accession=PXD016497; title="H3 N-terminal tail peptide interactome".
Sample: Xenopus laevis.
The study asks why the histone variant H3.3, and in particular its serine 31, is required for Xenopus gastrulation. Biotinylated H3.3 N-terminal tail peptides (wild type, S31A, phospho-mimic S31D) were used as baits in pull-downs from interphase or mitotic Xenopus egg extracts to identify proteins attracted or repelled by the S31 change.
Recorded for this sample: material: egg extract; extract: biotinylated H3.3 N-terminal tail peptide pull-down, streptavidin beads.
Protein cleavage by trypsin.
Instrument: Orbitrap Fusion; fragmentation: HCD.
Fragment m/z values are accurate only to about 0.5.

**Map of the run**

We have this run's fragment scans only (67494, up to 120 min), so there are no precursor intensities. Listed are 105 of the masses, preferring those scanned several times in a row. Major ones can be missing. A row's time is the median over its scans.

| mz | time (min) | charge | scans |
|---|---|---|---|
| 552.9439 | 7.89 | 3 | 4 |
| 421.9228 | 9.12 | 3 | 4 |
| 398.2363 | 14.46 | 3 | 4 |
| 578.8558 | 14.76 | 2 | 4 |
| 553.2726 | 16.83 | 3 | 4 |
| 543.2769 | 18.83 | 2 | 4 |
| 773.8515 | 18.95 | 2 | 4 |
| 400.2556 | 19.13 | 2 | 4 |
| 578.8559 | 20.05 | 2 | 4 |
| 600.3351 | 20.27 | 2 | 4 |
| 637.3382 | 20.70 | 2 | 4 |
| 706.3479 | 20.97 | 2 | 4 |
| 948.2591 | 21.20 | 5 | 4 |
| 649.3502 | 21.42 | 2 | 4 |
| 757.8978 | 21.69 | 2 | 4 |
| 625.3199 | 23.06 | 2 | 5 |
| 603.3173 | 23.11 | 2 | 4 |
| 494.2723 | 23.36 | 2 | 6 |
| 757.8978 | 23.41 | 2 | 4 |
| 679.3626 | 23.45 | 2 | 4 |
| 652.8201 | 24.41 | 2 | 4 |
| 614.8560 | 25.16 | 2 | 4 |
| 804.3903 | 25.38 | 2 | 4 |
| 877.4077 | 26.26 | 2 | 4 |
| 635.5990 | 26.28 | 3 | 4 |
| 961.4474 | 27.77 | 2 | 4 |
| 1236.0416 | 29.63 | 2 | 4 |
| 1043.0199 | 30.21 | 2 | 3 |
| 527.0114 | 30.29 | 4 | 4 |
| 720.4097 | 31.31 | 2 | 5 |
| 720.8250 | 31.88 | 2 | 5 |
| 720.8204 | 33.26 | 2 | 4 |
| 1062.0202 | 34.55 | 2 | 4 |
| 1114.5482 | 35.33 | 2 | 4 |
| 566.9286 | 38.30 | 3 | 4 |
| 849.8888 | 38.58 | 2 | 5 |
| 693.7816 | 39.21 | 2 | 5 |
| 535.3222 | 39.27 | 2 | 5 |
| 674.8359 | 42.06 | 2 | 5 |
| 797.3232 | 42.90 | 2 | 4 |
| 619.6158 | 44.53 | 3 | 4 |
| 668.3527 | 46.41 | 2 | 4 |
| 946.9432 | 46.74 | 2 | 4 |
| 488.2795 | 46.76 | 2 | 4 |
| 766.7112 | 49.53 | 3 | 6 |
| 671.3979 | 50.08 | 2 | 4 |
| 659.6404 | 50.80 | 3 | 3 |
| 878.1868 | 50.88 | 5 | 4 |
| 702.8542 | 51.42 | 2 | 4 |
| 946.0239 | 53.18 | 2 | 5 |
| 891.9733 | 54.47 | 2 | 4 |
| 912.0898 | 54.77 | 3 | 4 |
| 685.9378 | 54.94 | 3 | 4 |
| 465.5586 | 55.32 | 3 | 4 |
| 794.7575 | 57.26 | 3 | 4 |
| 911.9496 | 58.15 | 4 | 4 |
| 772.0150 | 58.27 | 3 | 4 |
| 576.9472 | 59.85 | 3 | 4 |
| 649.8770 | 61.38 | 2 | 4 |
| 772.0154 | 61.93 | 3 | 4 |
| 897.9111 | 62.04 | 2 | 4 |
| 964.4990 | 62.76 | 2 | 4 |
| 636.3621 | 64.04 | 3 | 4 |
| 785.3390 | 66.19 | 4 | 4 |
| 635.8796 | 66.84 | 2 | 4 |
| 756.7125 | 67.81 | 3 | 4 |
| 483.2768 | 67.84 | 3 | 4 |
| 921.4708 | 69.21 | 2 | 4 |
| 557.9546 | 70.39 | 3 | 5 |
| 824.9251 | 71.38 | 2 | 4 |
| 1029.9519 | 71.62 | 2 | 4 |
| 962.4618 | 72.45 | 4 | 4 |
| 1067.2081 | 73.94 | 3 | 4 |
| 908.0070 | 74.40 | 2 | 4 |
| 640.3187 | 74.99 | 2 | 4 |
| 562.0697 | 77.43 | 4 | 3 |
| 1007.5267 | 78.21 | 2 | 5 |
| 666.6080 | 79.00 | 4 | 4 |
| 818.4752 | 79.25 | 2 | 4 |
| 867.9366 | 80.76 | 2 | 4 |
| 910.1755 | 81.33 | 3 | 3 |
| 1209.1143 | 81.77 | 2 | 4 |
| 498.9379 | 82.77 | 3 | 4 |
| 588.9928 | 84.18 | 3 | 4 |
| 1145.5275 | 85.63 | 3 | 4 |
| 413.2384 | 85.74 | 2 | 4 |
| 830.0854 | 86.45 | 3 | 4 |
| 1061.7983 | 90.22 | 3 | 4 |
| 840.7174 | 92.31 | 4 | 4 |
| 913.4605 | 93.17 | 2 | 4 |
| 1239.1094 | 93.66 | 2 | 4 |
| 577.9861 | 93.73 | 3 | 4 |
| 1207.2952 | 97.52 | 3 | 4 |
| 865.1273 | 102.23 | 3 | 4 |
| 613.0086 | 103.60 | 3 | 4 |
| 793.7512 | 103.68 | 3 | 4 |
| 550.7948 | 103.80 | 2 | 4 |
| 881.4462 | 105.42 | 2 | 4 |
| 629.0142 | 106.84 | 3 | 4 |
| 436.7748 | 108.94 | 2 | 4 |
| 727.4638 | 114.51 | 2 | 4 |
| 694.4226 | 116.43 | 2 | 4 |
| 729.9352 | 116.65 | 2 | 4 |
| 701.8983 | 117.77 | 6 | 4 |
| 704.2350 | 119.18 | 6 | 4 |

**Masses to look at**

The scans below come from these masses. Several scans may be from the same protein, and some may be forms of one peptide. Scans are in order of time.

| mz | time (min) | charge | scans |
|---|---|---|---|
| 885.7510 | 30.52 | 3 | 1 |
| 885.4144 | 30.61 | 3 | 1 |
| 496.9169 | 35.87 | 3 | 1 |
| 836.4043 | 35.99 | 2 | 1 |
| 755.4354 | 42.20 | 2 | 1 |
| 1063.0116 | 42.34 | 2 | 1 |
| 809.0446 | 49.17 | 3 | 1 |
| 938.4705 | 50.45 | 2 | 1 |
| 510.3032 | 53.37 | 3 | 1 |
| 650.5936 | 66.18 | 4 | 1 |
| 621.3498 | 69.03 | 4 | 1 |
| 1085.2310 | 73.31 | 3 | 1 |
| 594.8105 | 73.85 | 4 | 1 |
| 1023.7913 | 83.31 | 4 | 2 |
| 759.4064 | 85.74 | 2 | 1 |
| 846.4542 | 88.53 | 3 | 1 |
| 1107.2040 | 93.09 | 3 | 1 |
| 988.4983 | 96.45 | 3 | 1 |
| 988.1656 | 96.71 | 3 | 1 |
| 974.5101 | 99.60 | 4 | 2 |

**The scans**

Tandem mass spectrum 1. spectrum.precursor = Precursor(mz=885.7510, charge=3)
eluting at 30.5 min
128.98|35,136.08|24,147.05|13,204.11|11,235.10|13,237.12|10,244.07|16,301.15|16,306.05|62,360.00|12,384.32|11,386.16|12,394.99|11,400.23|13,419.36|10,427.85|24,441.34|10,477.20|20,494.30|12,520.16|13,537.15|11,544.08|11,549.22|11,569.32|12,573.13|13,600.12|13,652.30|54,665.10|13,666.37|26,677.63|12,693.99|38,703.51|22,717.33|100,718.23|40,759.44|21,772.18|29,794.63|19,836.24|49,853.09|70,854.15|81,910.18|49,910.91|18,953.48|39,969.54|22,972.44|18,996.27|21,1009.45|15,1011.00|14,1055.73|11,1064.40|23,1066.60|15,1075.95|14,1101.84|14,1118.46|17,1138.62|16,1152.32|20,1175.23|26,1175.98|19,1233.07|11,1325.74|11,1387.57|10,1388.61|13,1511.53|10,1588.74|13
Candidate sequences: {"DGQVQHGNPGPNQGMAIVHPAQDMR as its M+1 isotope": "99%"}
Peak identities: y6 at 717.33 | y7 at 854.15 | y2 at 306.05 | y17++ at 910.18 | b8 at 836.24 | y6 isotope at 718.23 | y8 at 953.48 | b14++ at 693.99 | b23++ at 1175.23 | y7++ at 427.85 | y20++ at 1064.40 | b19++ at 969.54 | b15++ at 759.44 | y8++ at 477.20 | b16++ at 794.63 | b10-H2O at 972.44 | b3 at 301.15 | y9 at 1066.60 | b16 at 1588.74 | b4 at 400.23 | b6 or b13++ at 665.10 | y10++ at 569.32 | y12 at 1325.74 | b11++ at 544.08 | y4 at 549.22

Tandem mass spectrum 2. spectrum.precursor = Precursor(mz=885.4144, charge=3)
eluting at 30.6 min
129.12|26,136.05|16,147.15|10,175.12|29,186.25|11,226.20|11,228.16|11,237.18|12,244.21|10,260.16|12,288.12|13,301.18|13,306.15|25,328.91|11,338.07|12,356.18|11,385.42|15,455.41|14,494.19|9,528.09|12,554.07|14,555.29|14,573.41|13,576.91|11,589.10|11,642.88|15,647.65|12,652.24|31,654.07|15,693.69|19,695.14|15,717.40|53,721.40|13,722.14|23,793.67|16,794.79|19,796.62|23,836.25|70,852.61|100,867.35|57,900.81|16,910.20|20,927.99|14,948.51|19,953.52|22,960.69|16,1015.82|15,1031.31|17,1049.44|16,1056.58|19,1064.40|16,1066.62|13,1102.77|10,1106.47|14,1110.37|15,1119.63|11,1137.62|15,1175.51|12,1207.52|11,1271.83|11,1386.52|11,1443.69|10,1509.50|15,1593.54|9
Candidate sequences: {"DGQVQHGNPGPNQGMAIVHPAQDMR": "99%"}
Peak identities: y16-H2O++ at 852.61 | b8 at 836.25 | y6 at 717.40 | y1 at 175.12 | y2 at 306.15 | b7 at 722.14 | y8 at 953.52 | y17++ at 910.20 | b14++ at 693.69 | b16++ at 794.79 | b18++ or y17-H2O++ at 900.81 | y9-NH3 at 1049.44 | b19-H2O++ at 960.69 | y20++ at 1064.40 | y10 at 1137.62 | b3 at 301.18 | y9 at 1066.62 | y2-H2O at 288.12 | b5 at 528.09 | b23++ at 1175.51 | b14 at 1386.52

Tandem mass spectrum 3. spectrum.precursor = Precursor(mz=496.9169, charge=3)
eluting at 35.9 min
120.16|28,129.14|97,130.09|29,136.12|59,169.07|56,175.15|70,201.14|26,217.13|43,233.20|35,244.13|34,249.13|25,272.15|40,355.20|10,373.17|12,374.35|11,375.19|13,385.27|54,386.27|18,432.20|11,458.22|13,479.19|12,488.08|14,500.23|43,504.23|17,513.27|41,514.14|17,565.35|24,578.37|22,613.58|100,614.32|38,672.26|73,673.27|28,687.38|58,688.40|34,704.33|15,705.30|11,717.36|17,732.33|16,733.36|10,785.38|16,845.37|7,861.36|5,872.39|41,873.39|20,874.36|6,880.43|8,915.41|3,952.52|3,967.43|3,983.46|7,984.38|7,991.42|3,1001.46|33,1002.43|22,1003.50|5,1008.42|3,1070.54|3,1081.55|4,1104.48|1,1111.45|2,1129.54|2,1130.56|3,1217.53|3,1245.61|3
Candidate sequences: {"IMDKESLGDDLPR": "99%"}
Peak identities: y6 at 672.26 | y1 at 175.15 | y3 at 385.27 | a2 at 217.13 | y4 at 500.23 | y8 at 872.39 | y2 at 272.15 | y9 at 1001.46 | y6 isotope at 673.27 | y10++ at 565.35 | y9 isotope at 1002.43 | y8 isotope at 873.39 | y3 isotope at 386.27 | y7 at 785.38 | b6 at 704.33 | b4 at 488.08 | y9-H2O at 983.46 | b11 at 1217.53 | y10 at 1129.54 | b10 at 1104.48

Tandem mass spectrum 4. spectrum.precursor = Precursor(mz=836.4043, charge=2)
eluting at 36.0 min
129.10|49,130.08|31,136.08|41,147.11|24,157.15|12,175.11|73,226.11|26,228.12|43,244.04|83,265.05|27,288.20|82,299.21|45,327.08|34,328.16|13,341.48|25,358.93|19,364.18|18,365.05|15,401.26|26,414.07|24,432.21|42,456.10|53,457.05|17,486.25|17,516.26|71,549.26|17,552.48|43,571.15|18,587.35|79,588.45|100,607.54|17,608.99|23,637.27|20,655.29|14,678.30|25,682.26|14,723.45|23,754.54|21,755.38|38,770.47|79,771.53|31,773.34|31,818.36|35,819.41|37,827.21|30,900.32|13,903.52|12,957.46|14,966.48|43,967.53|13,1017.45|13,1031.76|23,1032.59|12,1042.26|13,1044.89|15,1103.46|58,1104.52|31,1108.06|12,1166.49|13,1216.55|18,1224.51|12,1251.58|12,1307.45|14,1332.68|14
Candidate sequences: {"YYELHETVGTGGFAK": "95%"}
Peak identities: y11 at 1103.46 | b3 at 456.10 | y1-H2O at 129.10 | a2 at 299.21 | y11++ at 552.48 | y10 at 966.48 | b2 at 327.08 | y11 isotope at 1104.52 | precursor-H2O++ at 827.21 | a5 at 678.30 | y1 at 147.11 | y12++ at 608.99 | y7 at 637.27 | y12 at 1216.55 | b3 isotope at 457.05 | b12 at 1307.45 | y10 isotope at 967.53 | b8-H2O at 1017.45

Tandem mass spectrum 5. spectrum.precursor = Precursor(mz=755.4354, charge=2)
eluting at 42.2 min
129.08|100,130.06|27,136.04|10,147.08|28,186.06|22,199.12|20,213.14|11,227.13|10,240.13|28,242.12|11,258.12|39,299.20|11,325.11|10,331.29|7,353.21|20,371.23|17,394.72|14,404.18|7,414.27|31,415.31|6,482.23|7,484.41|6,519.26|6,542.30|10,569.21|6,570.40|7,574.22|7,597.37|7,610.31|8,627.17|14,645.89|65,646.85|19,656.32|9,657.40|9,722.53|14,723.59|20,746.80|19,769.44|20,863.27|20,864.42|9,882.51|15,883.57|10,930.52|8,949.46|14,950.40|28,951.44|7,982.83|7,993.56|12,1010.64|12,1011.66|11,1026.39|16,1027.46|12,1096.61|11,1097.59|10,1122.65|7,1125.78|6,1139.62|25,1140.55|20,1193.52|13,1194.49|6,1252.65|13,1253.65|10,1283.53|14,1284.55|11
Candidate sequences: {"EQIEQLLNKPGLK": "99%"}
Peak identities: y1-H2O at 129.08 | b2 at 258.12 | y4 at 414.27 | b8-H2O at 950.40 | b2-H2O at 240.13 | y1 at 147.08 | y10 at 1139.62 | b3-H2O at 353.21 | y10 isotope at 1140.55 | y7 at 769.44 | b3 at 371.23 | y8 at 882.51 | y11 at 1252.65 | b10 at 1193.52 | y9-NH3 at 993.56 | y9 at 1010.64 | b9 at 1096.61 | y3-H2O at 299.20 | y2-H2O at 242.12 | y5 at 542.30 | y8 isotope at 883.57 | b9 isotope at 1097.59 | y11 isotope at 1253.65 | y6 at 656.32 | b5-H2O at 610.31 | b10++ at 597.37 | y10++ at 570.40 | y10-NH3 at 1122.65 | b4-H2O at 482.23 | b10 isotope at 1194.49 | y4 isotope at 415.31

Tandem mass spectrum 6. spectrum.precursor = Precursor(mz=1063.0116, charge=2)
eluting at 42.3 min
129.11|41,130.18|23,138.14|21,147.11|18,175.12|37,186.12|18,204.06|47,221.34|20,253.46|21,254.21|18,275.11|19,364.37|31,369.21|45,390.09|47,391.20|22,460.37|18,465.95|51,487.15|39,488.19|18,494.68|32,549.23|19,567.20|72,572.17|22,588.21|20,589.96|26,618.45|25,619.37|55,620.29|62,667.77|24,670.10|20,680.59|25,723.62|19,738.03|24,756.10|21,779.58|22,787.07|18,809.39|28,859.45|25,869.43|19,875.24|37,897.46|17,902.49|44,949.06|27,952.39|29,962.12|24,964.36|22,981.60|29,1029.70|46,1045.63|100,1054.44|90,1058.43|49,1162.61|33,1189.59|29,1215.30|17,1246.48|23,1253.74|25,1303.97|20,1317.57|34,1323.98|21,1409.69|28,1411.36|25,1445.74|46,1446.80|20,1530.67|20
Candidate sequences: {"RPDYAQQQAMQQLTFDGK": "99%"}
Peak identities: precursor-H2O++ at 1054.44 | y5 at 567.20 | b9 at 1058.43 | y2 at 204.06 | b12 at 1445.74 | b3 at 369.21 | a1 at 129.11 | b11 at 1317.57 | b10 at 1189.59 | b7 at 859.45 | b12 isotope at 1446.80 | a13 at 1530.67 | y5-H2O at 549.23 | y1 at 147.11 | y2-H2O at 186.12

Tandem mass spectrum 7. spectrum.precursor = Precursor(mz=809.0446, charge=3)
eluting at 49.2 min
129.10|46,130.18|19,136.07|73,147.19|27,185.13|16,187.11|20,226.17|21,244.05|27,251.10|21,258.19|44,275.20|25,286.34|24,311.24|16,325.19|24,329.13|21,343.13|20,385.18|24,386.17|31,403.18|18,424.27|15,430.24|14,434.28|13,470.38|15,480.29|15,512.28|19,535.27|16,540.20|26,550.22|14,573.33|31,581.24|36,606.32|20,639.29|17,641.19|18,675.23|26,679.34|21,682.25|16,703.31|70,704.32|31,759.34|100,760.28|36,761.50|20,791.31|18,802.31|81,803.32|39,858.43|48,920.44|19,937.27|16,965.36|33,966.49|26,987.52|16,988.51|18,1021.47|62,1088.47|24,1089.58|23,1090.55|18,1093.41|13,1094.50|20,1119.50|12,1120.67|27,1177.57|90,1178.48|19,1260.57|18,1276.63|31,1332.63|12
Candidate sequences: {"HLDCAYVYQNETEVGEGIQQK as its M+1 isotope": "98%"}
Peak identities: y7 at 759.34 | b7 at 802.31 | immonium Y at 136.07 | b6 at 703.31 | y8 at 858.43 | y1-H2O at 129.10 | b7 isotope at 803.32 | y7 isotope at 760.28 | b8 at 965.36 | y3-NH3 at 386.17 | b6 isotope at 704.32 | y5 at 573.33 | y1 at 147.19 | b5 at 540.20 | a6 at 675.23 | y2 at 275.20 | y3-H2O at 385.18 | y10 at 1088.47 | b2 at 251.10 | y3 at 403.18 | y9 at 987.52 | b9 at 1093.41

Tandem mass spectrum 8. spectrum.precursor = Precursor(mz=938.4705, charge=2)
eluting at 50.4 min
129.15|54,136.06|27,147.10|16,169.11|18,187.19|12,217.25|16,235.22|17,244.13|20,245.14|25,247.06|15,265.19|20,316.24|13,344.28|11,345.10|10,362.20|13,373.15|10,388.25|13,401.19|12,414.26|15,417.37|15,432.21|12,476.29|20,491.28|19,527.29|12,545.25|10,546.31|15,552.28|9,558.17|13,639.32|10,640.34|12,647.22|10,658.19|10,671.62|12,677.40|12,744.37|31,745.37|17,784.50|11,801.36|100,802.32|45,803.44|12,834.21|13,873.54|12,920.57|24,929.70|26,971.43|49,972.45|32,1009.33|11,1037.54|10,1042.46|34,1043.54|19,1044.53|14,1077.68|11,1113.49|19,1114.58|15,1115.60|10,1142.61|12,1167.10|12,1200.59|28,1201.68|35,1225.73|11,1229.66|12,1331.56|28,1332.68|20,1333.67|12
Candidate sequences: {"LMATQMSAAGIGPGVEQSK": "99%"}
Peak identities: y8 at 801.36 | y1-H2O at 129.15 | y10 at 971.43 | y8 isotope at 802.32 | y11 at 1042.46 | y10 isotope at 972.45 | y7 at 744.37 | y13 at 1200.59 | y14 at 1331.56 | precursor-H2O++ at 929.70 | b2 at 245.14 | y14 isotope at 1332.68 | y12 at 1113.49 | y11 isotope at 1043.54 | y4 at 491.28 | y1 at 147.10 | y12 isotope at 1114.58 | b3 at 316.24 | y3 at 362.20 | b8 at 834.21 | b5-H2O at 527.29 | b13 at 1229.66 | b6-H2O at 658.19 | y6 at 647.22 | b5 at 545.25

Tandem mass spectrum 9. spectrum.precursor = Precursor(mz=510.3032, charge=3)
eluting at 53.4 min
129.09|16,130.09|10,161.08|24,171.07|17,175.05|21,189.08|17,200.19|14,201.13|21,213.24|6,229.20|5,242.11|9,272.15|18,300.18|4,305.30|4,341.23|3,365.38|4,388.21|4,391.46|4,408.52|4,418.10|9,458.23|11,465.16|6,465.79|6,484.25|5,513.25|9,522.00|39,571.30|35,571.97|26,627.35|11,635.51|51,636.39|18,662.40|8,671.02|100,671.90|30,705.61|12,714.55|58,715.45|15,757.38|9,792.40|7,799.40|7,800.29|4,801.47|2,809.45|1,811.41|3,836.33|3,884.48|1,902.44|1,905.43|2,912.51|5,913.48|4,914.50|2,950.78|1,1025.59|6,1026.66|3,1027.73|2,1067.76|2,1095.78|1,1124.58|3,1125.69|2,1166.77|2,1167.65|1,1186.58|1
Candidate sequences: {"TSAQVLIRFPIQR": "99%"}
Peak identities: y11++ at 671.02 | y12++ at 714.55 | y10++ at 635.51 | y8++ at 522.00 | y9++ at 571.30 | a2 at 161.08 | y1 at 175.05 | b2-H2O at 171.07 | b2 at 189.08 | y12-H2O++ at 705.61 | y4 at 513.25 | b3-H2O at 242.11 | y6-NH3 at 799.40 | y7++ at 465.16 | y8-NH3 at 1025.59 | y7-NH3 at 912.51 | b4 at 388.21 | y6-NH3 isotope at 800.29 | y9-NH3 at 1124.58 | y8-NH3 isotope at 1026.66 | y9-NH3 isotope at 1125.69

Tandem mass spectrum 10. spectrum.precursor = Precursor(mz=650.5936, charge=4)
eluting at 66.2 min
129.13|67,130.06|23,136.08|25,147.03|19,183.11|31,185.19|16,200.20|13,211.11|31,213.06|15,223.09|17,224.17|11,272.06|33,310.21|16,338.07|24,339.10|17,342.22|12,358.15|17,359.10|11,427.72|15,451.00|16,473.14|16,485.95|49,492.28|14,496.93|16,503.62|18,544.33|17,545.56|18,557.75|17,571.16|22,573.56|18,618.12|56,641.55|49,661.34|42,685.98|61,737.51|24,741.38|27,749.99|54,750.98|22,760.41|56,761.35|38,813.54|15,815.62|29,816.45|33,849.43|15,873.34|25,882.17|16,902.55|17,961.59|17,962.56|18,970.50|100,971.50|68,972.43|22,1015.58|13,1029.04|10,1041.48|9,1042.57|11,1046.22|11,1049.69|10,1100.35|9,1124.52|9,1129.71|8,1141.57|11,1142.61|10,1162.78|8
Candidate sequences: {"MKGPSHVQLYTGAQMPIVGLGTWK": "99%"}
Peak identities: y9 at 970.50 | y9 isotope at 971.50 | y1-H2O at 129.13 | b13++ at 685.98 | y7 at 760.41 | b14++ at 749.99 | y9++ at 485.95 | y6 at 661.34 | b15++ at 815.62 | immonium Y at 136.08 | y8 at 873.34 | b7 at 737.51 | y1 at 147.03 | y4-H2O or a5 at 473.14 | b20-H2O++ at 1046.22 | b10 at 1141.57 | b10 isotope at 1142.61 | b10-NH3 at 1124.52

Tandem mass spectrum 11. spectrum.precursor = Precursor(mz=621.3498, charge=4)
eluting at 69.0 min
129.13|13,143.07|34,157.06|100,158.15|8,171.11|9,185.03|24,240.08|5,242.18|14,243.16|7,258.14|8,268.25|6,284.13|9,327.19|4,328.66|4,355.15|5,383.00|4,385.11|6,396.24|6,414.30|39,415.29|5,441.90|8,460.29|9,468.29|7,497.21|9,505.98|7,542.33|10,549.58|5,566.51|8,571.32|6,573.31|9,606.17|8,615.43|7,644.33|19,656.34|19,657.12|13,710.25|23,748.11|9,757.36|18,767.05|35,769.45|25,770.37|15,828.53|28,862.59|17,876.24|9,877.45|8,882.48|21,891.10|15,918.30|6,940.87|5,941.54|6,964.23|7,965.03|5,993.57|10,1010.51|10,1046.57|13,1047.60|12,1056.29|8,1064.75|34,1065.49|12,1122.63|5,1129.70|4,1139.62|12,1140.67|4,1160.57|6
Compared with scan 5, the neutral mass is about 972.51 Da heavier. Shared peaks include scan 5's y4, y5, y6, y7, y8, y9 and y10.
Candidate sequences: {"AIGISNFNREQIEQLLNKPGLK": "99%"}
Peak identities: a2 at 157.06 | y4 at 414.30 | y20+++ at 767.05 | y18++ at 1064.75 | y7 at 769.45 | b2 at 185.03 | y18+++ at 710.25 | y8 at 882.48 | y6 at 656.34 | y7 isotope at 770.37 | b3 at 242.18 | y1-H2O at 129.13 | y10 at 1139.62 | y9 at 1010.51 | y9-NH3 at 993.57 | y5 at 542.33 | y8++ at 441.90 | y16++ at 964.23 | y9++ at 505.98 | y4-H2O at 396.24 | y7++ at 385.11 | b4 at 355.15 | y10-NH3 at 1122.63 | y4 isotope at 415.29 | a4 at 327.19 | y6++ at 328.66

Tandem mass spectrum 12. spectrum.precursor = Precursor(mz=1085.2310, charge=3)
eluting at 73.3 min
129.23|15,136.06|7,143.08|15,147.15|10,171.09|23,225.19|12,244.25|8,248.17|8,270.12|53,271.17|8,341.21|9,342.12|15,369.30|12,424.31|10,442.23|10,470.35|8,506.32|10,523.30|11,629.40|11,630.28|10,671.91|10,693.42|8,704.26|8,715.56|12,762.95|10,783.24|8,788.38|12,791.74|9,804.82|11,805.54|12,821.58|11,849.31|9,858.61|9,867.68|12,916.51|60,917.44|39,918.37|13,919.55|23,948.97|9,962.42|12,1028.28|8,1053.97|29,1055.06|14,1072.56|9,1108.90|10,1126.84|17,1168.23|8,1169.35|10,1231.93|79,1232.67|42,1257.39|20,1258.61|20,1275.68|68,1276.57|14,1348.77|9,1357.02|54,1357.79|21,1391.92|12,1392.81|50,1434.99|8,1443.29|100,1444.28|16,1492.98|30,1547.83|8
Candidate sequences: {"GIVVTAYSPLGSPDR(+0.98)PWAKPEDPSLLEETK": "25%"}
Peak identities: y26++ at 1443.29 | y22++ at 1231.93 | y23++ at 1275.68 | y8 at 916.51 | y24++ at 1357.02 | b3 at 270.12 | y25++ at 1392.81 | y8 isotope at 917.44 | y27++ at 1492.98 | b2 at 171.09 | y20++ at 1126.84 | a2 at 143.08 | y26+++ at 962.42 | b4 at 369.30 | b6-H2O at 523.30 | y11++ at 629.40 | y1 at 147.15 | y4 at 506.32 | a4 at 341.21 | y16++ at 948.97 | b5 at 470.35 | y2 at 248.17 | y12++ at 693.42 | immonium Y at 136.06

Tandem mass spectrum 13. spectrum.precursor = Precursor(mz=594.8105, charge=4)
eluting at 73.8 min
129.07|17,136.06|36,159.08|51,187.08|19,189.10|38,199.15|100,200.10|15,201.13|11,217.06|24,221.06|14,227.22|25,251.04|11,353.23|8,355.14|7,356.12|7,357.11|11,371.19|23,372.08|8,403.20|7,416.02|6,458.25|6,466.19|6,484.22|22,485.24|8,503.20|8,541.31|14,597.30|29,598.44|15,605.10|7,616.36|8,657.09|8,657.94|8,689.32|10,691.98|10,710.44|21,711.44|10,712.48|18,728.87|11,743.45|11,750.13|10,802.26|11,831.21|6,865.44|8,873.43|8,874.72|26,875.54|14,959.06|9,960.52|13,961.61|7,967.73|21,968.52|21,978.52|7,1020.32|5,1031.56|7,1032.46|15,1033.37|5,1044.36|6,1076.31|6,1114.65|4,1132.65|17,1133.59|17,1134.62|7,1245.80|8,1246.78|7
Candidate sequences: {"LISEWSYDHITASYLLLHSK": "99%"}
Peak identities: a2 at 199.15 | immonium W at 159.08 | immonium Y at 136.06 | y5 at 597.30 | y15++ at 874.72 | b2 at 227.22 | y2-NH3 at 217.06 | y3 at 371.19 | y4 at 484.22 | y16++ at 967.73 | y6 at 710.44 | y10 at 1132.65 | y1-H2O at 129.07 | y17++ at 1032.46 | y5 isotope at 598.44 | y8 at 960.52 | b13-H2O++ at 743.45 | y6 isotope at 711.44 | y12++ at 691.98 | y3 isotope at 372.08 | y4 isotope at 485.24 | y3-H2O at 353.23 | y7 at 873.43 | y15-H2O++ at 865.44 | y11 at 1245.80 | y9 at 1031.56 | y11 isotope at 1246.78 | y8 isotope at 961.61 | y14++ at 831.21 | y4-H2O at 466.19 | y11+++ at 416.02 | y10-H2O at 1114.65

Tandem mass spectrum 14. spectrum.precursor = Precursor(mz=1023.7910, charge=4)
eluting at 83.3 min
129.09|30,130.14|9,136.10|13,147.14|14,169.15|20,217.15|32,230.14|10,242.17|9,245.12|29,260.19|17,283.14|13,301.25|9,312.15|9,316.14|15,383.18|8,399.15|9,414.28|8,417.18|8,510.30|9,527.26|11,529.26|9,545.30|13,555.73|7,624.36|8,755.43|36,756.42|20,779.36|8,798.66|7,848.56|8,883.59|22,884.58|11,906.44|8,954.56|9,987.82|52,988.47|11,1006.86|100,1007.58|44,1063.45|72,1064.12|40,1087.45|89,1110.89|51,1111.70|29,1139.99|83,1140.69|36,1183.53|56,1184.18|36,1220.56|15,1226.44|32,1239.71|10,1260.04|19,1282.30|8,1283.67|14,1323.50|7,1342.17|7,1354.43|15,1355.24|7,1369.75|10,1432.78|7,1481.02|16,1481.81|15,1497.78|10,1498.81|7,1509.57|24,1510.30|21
Against scan 8, the neutral mass is about 2216.21 Da heavier. Shared peaks include scan 8's b2, b3, b5 and y1.
Candidate sequences: {"LMATQMSAAGIGPGVEQSKDIPVDVVEEENIKPEGLVIK": "99%"}
Peak identities: y28+++ at 1006.86 | y33+++ at 1139.99 | y30+++ at 1063.45 | y34+++ at 1183.53 | y27+++ at 987.82 | y32+++ at 1110.89 | y7 at 755.43 | a2 at 217.15 | y1-H2O at 129.09 | b2 at 245.12 | y28++ at 1509.57 | y8 at 883.59 | y7 isotope at 756.42 | y36+++ at 1260.04 | y2 at 260.19 | y27++ at 1481.02 | y24++ at 1354.43 | b3 at 316.14 | y1 at 147.14 | y37+++ at 1283.67 | b5 at 545.30 | y8 isotope at 884.58 | b5-H2O at 527.26 | y11 at 1239.71 | y13 at 1497.78 | y2-H2O at 242.17 | y5 at 529.26 | b4-H2O at 399.15 | b4 at 417.18 | y15++ at 848.56 | y16++ at 906.44 | y13 isotope at 1498.81 | y10++ at 555.73

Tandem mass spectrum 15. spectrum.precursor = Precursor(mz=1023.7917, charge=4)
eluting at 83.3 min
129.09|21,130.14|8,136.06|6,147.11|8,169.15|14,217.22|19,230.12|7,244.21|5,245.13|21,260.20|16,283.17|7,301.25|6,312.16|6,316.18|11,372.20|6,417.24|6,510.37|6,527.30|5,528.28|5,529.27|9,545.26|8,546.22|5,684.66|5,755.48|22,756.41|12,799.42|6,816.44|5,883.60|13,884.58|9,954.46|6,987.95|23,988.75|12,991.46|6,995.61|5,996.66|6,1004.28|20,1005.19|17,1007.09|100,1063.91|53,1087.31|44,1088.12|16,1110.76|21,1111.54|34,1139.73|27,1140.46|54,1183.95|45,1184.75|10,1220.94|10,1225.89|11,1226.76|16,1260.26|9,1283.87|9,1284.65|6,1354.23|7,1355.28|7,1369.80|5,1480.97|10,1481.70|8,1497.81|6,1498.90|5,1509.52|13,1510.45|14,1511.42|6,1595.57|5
The same precursor as scan 14 and at about the same time. The peaks in common include scan 14's y1, y2, y5, y7, y8, y13, y27++ and y28++.
Candidate sequences: {"LMATQMSAAGIGPGVEQSKDIPVDVVEEENIKPEGLVIK": "99%"}
Peak identities: y31+++ at 1087.31 | y33+++ or b33-H2O+++ at 1139.73 | y7 at 755.48 | y1-H2O at 129.09 | y10 at 1110.76 | b2 at 245.13 | y18++ at 1004.28 | a2 at 217.22 | y2 at 260.20 | y28++ at 1509.52 | y8 at 883.60 | y7 isotope at 756.41 | b3 at 316.18 | y22++ at 1225.89 | y27++ at 1480.97 | y5 at 529.27 | y8 isotope at 884.58 | y1 at 147.11 | b5 at 545.26 | y14++ at 799.42 | b4 at 417.24 | y13 at 1497.81 | y9 at 996.66 | b5-H2O at 527.30 | b8-H2O at 816.44 | y13 isotope at 1498.90

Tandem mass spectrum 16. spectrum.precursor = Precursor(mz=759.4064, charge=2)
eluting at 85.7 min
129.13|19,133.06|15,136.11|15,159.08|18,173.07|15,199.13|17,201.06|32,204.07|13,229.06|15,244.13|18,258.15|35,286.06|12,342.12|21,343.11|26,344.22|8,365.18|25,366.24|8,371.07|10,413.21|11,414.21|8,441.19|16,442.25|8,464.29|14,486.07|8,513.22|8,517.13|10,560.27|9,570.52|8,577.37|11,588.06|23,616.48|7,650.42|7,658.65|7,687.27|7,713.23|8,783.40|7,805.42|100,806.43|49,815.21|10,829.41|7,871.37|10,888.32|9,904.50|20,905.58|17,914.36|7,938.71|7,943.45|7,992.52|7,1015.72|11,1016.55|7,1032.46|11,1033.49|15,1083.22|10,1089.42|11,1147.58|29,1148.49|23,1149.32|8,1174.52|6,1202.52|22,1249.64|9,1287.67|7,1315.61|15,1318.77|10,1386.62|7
Candidate sequences: {"AEGLDQVPMIVFAK": "99%"}
Peak identities: y7 at 805.42 | y7 isotope at 806.43 | b3 at 258.15 | b2 at 201.06 | y10 at 1147.58 | a4 at 343.11 | y3 at 365.18 | y10 isotope at 1148.49 | y8 at 904.50 | y1-H2O at 129.13 | a2 at 173.07 | y4 at 464.29 | y9 at 1032.46 | y5 at 577.37 | b4 at 371.07 | y5-NH3 at 560.27 | b5 at 486.07 | y3 isotope at 366.24 | b7 at 713.23 | y12-H2O++ at 650.42

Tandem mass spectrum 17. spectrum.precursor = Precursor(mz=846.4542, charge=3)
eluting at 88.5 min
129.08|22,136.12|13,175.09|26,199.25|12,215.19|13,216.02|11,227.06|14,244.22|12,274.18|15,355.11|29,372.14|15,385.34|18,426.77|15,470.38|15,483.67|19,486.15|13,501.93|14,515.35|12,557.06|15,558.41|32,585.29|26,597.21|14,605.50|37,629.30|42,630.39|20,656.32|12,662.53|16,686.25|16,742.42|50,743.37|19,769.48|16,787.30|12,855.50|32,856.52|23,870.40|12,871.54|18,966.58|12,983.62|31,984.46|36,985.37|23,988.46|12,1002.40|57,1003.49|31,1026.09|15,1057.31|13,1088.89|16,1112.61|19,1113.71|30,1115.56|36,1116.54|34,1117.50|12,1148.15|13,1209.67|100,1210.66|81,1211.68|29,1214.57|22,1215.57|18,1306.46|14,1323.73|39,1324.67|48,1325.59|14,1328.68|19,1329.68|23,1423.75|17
Candidate sequences: {"AHYNVTTTNIVNPEQLLNQIVR": "99%"}
Peak identities: y10 at 1209.67 | y10 isotope at 1210.66 | b9 at 1002.40 | y6 at 742.42 | y5 at 629.30 | y11 at 1323.73 | y10++ at 605.50 | b9-H2O at 984.46 | b10 at 1115.56 | y7 at 855.50 | b10++ at 558.41 | y8 at 983.62 | b9 isotope at 1003.49 | y1 at 175.09 | b5 at 585.29 | y7 isotope at 856.52 | b11 at 1214.57 | y5 isotope at 630.39 | y6 isotope at 743.37 | y9 at 1112.61 | b12 at 1328.68 | b11 isotope at 1215.57 | y11++ at 662.53 | b6 at 686.25 | b3 at 372.14 | y2 at 274.18 | b9++ at 501.93 | immonium Y at 136.12 | b4 at 486.15 | b8-H2O at 870.40 | b7 at 787.30 | b12-NH3++ or b12-H2O++ at 656.32 | y4 at 515.35 | y8-NH3 at 966.58

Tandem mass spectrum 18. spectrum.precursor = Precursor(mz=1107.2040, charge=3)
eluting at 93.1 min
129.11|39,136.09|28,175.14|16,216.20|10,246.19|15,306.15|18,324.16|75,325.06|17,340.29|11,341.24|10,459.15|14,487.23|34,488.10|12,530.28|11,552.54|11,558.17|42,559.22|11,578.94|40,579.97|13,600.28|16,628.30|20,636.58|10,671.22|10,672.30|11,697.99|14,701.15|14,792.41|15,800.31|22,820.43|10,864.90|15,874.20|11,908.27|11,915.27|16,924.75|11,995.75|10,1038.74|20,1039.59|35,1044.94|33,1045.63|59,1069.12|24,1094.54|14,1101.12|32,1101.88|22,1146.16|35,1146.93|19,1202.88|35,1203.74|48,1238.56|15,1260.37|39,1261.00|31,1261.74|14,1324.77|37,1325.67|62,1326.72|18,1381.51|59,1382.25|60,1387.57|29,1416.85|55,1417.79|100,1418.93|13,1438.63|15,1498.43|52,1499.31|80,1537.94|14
Candidate sequences: {"DAHYALEDLSQSGYEVVGLDWTIRPQEAR as its M+1 isotope": "98%"}
Peak identities: b3 at 324.16 | y24++ at 1381.51 | y25++ at 1416.85 | y26++ at 1498.43 | b5 at 558.17 | y9++ at 578.94 | y22++ at 1260.37 | y23++ at 1324.77 | y21++ at 1202.88 | y20++ at 1146.16 | b4 at 487.23 | y27+++ at 1044.94 | precursor-H2O+++ at 1101.12 | b13 at 1387.57 | immonium Y at 136.09 | b7 at 800.31 | y18++ at 1038.74 | b3-H2O at 306.15 | y1 at 175.14 | y5 at 600.28 | b8 at 915.27 | y2 at 246.19 | a4 at 459.15 | b4 isotope at 488.10 | b5 isotope at 559.22 | a5 at 530.28 | y14++ at 820.43 | y10++ at 636.58 | b6 at 671.22

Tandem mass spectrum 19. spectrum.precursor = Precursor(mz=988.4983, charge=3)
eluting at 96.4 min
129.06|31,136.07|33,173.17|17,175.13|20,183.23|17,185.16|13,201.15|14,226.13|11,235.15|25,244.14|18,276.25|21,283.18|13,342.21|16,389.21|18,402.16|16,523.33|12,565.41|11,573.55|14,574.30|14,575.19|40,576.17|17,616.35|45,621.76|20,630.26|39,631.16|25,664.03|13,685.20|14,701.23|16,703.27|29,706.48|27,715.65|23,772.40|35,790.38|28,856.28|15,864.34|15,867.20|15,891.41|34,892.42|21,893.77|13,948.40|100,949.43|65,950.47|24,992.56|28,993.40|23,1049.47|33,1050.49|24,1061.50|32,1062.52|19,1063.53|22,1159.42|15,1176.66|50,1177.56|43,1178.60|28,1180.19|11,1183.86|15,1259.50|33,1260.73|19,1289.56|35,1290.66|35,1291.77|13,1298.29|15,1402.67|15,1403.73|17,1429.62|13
Candidate sequences: {"HPSSYEYQGPISTLLLDLGTSQGEITR as its M+1 isotope": "99%"}
Peak identities: y9 at 948.40 | y9 isotope at 949.43 | y11 at 1176.66 | y11 isotope at 1177.56 | y5 at 575.19 | b11++ at 630.26 | y12 at 1289.56 | y12 isotope at 1290.66 | y8 at 891.41 | b11 at 1259.50 | immonium Y at 136.07 | b9 at 1049.47 | y10 at 1061.50 | y6 at 703.27 | y7 at 790.38 | b2 at 235.15 | b9 isotope at 1050.49 | y8 isotope at 892.42 | y2 at 276.25 | y1 at 175.13 | y10 isotope at 1062.52 | y3 at 389.21 | y5 isotope at 576.17 | b6 at 701.23 | b7 at 864.34 | y11-NH3 at 1159.42 | y13 at 1402.67 | b13-H2O at 1429.62 | b16++ at 893.77

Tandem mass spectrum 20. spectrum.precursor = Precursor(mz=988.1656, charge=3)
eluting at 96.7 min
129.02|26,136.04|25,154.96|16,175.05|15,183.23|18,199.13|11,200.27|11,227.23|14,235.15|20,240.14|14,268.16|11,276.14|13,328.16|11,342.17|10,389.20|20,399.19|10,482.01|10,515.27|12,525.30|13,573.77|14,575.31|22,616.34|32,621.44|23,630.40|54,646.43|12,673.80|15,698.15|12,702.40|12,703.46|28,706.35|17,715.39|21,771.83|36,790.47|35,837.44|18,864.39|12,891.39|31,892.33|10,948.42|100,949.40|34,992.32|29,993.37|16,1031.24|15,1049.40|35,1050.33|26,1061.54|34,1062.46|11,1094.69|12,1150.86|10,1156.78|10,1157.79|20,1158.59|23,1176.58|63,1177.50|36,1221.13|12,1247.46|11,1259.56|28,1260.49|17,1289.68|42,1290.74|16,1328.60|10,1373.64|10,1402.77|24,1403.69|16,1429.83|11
Candidate sequences: {"HPSSYEYQGPISTLLLDLGTSQGEITR": "99%"}
Peak identities: y9 at 948.42 | y11 at 1176.58 | b11++ at 630.40 | y12 at 1289.68 | b14-H2O++ at 771.83 | y11 isotope at 1177.50 | b9 at 1049.40 | y7 at 790.47 | y9 isotope at 949.40 | y10 at 1061.54 | y8 at 891.39 | b8 at 992.32 | y6 at 703.46 | b11 at 1259.56 | immonium Y at 136.04 | y13 at 1402.77 | y11-H2O at 1158.59 | y5 at 575.31 | b13-H2O++ at 715.39 | y3 at 389.20 | b2 at 235.15 | b15++ at 837.44 | b11 isotope at 1260.49 | y12 isotope at 1290.74 | y13 isotope at 1403.69 | b8 isotope at 993.37 | y1 at 175.05 | b12++ at 673.80 | b10++ at 573.77 | y2 at 276.14 | b9++ at 525.30 | b7 at 864.39 | y10 isotope at 1062.46 | y8 isotope at 892.33 | b12-H2O at 1328.60

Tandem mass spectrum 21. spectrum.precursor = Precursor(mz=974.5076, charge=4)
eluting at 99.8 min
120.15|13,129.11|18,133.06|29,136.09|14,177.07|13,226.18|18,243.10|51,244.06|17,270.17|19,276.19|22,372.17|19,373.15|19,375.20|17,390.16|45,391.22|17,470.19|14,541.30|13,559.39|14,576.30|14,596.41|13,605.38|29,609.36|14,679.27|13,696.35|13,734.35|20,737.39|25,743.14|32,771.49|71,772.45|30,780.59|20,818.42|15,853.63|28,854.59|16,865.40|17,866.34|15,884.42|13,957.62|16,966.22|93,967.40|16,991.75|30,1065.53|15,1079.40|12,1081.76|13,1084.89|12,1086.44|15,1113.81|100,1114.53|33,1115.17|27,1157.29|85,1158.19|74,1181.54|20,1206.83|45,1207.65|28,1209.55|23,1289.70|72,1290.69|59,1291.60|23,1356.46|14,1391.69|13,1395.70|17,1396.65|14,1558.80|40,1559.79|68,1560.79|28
Candidate sequences: unassigned

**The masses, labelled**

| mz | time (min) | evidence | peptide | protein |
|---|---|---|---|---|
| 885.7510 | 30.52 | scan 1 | DGQVQHGNPGPNQGMAIVHPAQDMR as its M+1 isotope | wdr33.L |
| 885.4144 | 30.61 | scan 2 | DGQVQHGNPGPNQGMAIVHPAQDMR | wdr33.L |
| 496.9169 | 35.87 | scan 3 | IMDKESLGDDLPR | melk |
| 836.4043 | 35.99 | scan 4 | YYELHETVGTGGFAK | melk |
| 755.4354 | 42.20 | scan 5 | EQIEQLLNKPGLK | akr1b1.S |
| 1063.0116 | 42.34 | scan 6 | RPDYAQQQAMQQLTFDGK | wdr33.L |
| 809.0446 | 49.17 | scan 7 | HLDCAYVYQNETEVGEGIQQK as its M+1 isotope | akr1b1.S |
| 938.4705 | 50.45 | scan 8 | LMATQMSAAGIGPGVEQSK | sympk |
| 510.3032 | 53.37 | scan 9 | TSAQVLIRFPIQR | akr1b1.S |
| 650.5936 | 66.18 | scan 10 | MKGPSHVQLYTGAQMPIVGLGTWK | a variant or close relative of akr1b1.S |
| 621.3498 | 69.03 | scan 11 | AIGISNFNREQIEQLLNKPGLK | akr1b1.S |
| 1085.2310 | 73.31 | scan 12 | GIVVTAYSPLGSPDR(+0.98)PWAKPEDPSLLEETK (only a guess) | akr1b1.S, if the peptide is right |
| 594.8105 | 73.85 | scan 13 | LISEWSYDHITASYLLLHSK | melk |
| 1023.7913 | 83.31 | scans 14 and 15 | LMATQMSAAGIGPGVEQSKDIPVDVVEEENIKPEGLVIK | sympk |
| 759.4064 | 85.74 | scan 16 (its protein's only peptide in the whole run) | AEGLDQVPMIVFAK | Uroporphyrinogen decarboxylase (A0A974HNR6) (rests on one peptide) |
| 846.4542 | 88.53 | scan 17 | AHYNVTTTNIVNPEQLLNQIVR | melk |
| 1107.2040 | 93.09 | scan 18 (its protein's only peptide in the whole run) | DAHYALEDLSQSGYEVVGLDWTIRPQEAR as its M+1 isotope | Uroporphyrinogen decarboxylase (A0A974HNR6) (rests on one peptide) |
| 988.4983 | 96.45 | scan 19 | HPSSYEYQGPISTLLLDLGTSQGEITR as its M+1 isotope | sympk |
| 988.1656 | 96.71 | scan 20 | HPSSYEYQGPISTLLLDLGTSQGEITR | sympk |
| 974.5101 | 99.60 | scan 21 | unlabelled | - |

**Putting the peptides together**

- Scans 1, 2 and 6: 2 peptides of pre-mRNA 3' end processing protein WDR33 (wdr33.L, A0A1L8GAN7). These scans cover residues 29-46 and 717-741 of its 1609 residues.
- Scans 3, 4, 13 and 17: 4 peptides of Maternal embryonic leucine zipper kinase (melk, Q91821). These scans cover residues 12-26, 43-55, 306-325 and 559-580 of its 651 residues.
- Scans 5, 7, 9, 10 and 11: 5 peptides of aldose reductase (akr1b1.S, Q6PAB5) or of its close relatives. Scan 12 may belong here too.
- Scans 8, 14, 15, 19 and 20: 3 peptides of Symplekin (sympk, Q7ZYV9). These scans cover residues 301-327 and 440-478 of its 1202 residues.
- Scans 16 and 18: 2 peptides of Uroporphyrinogen decarboxylase (XELAEV_18023077mg, A0A974HNR6). These scans cover residues 253-295 of its 369 residues.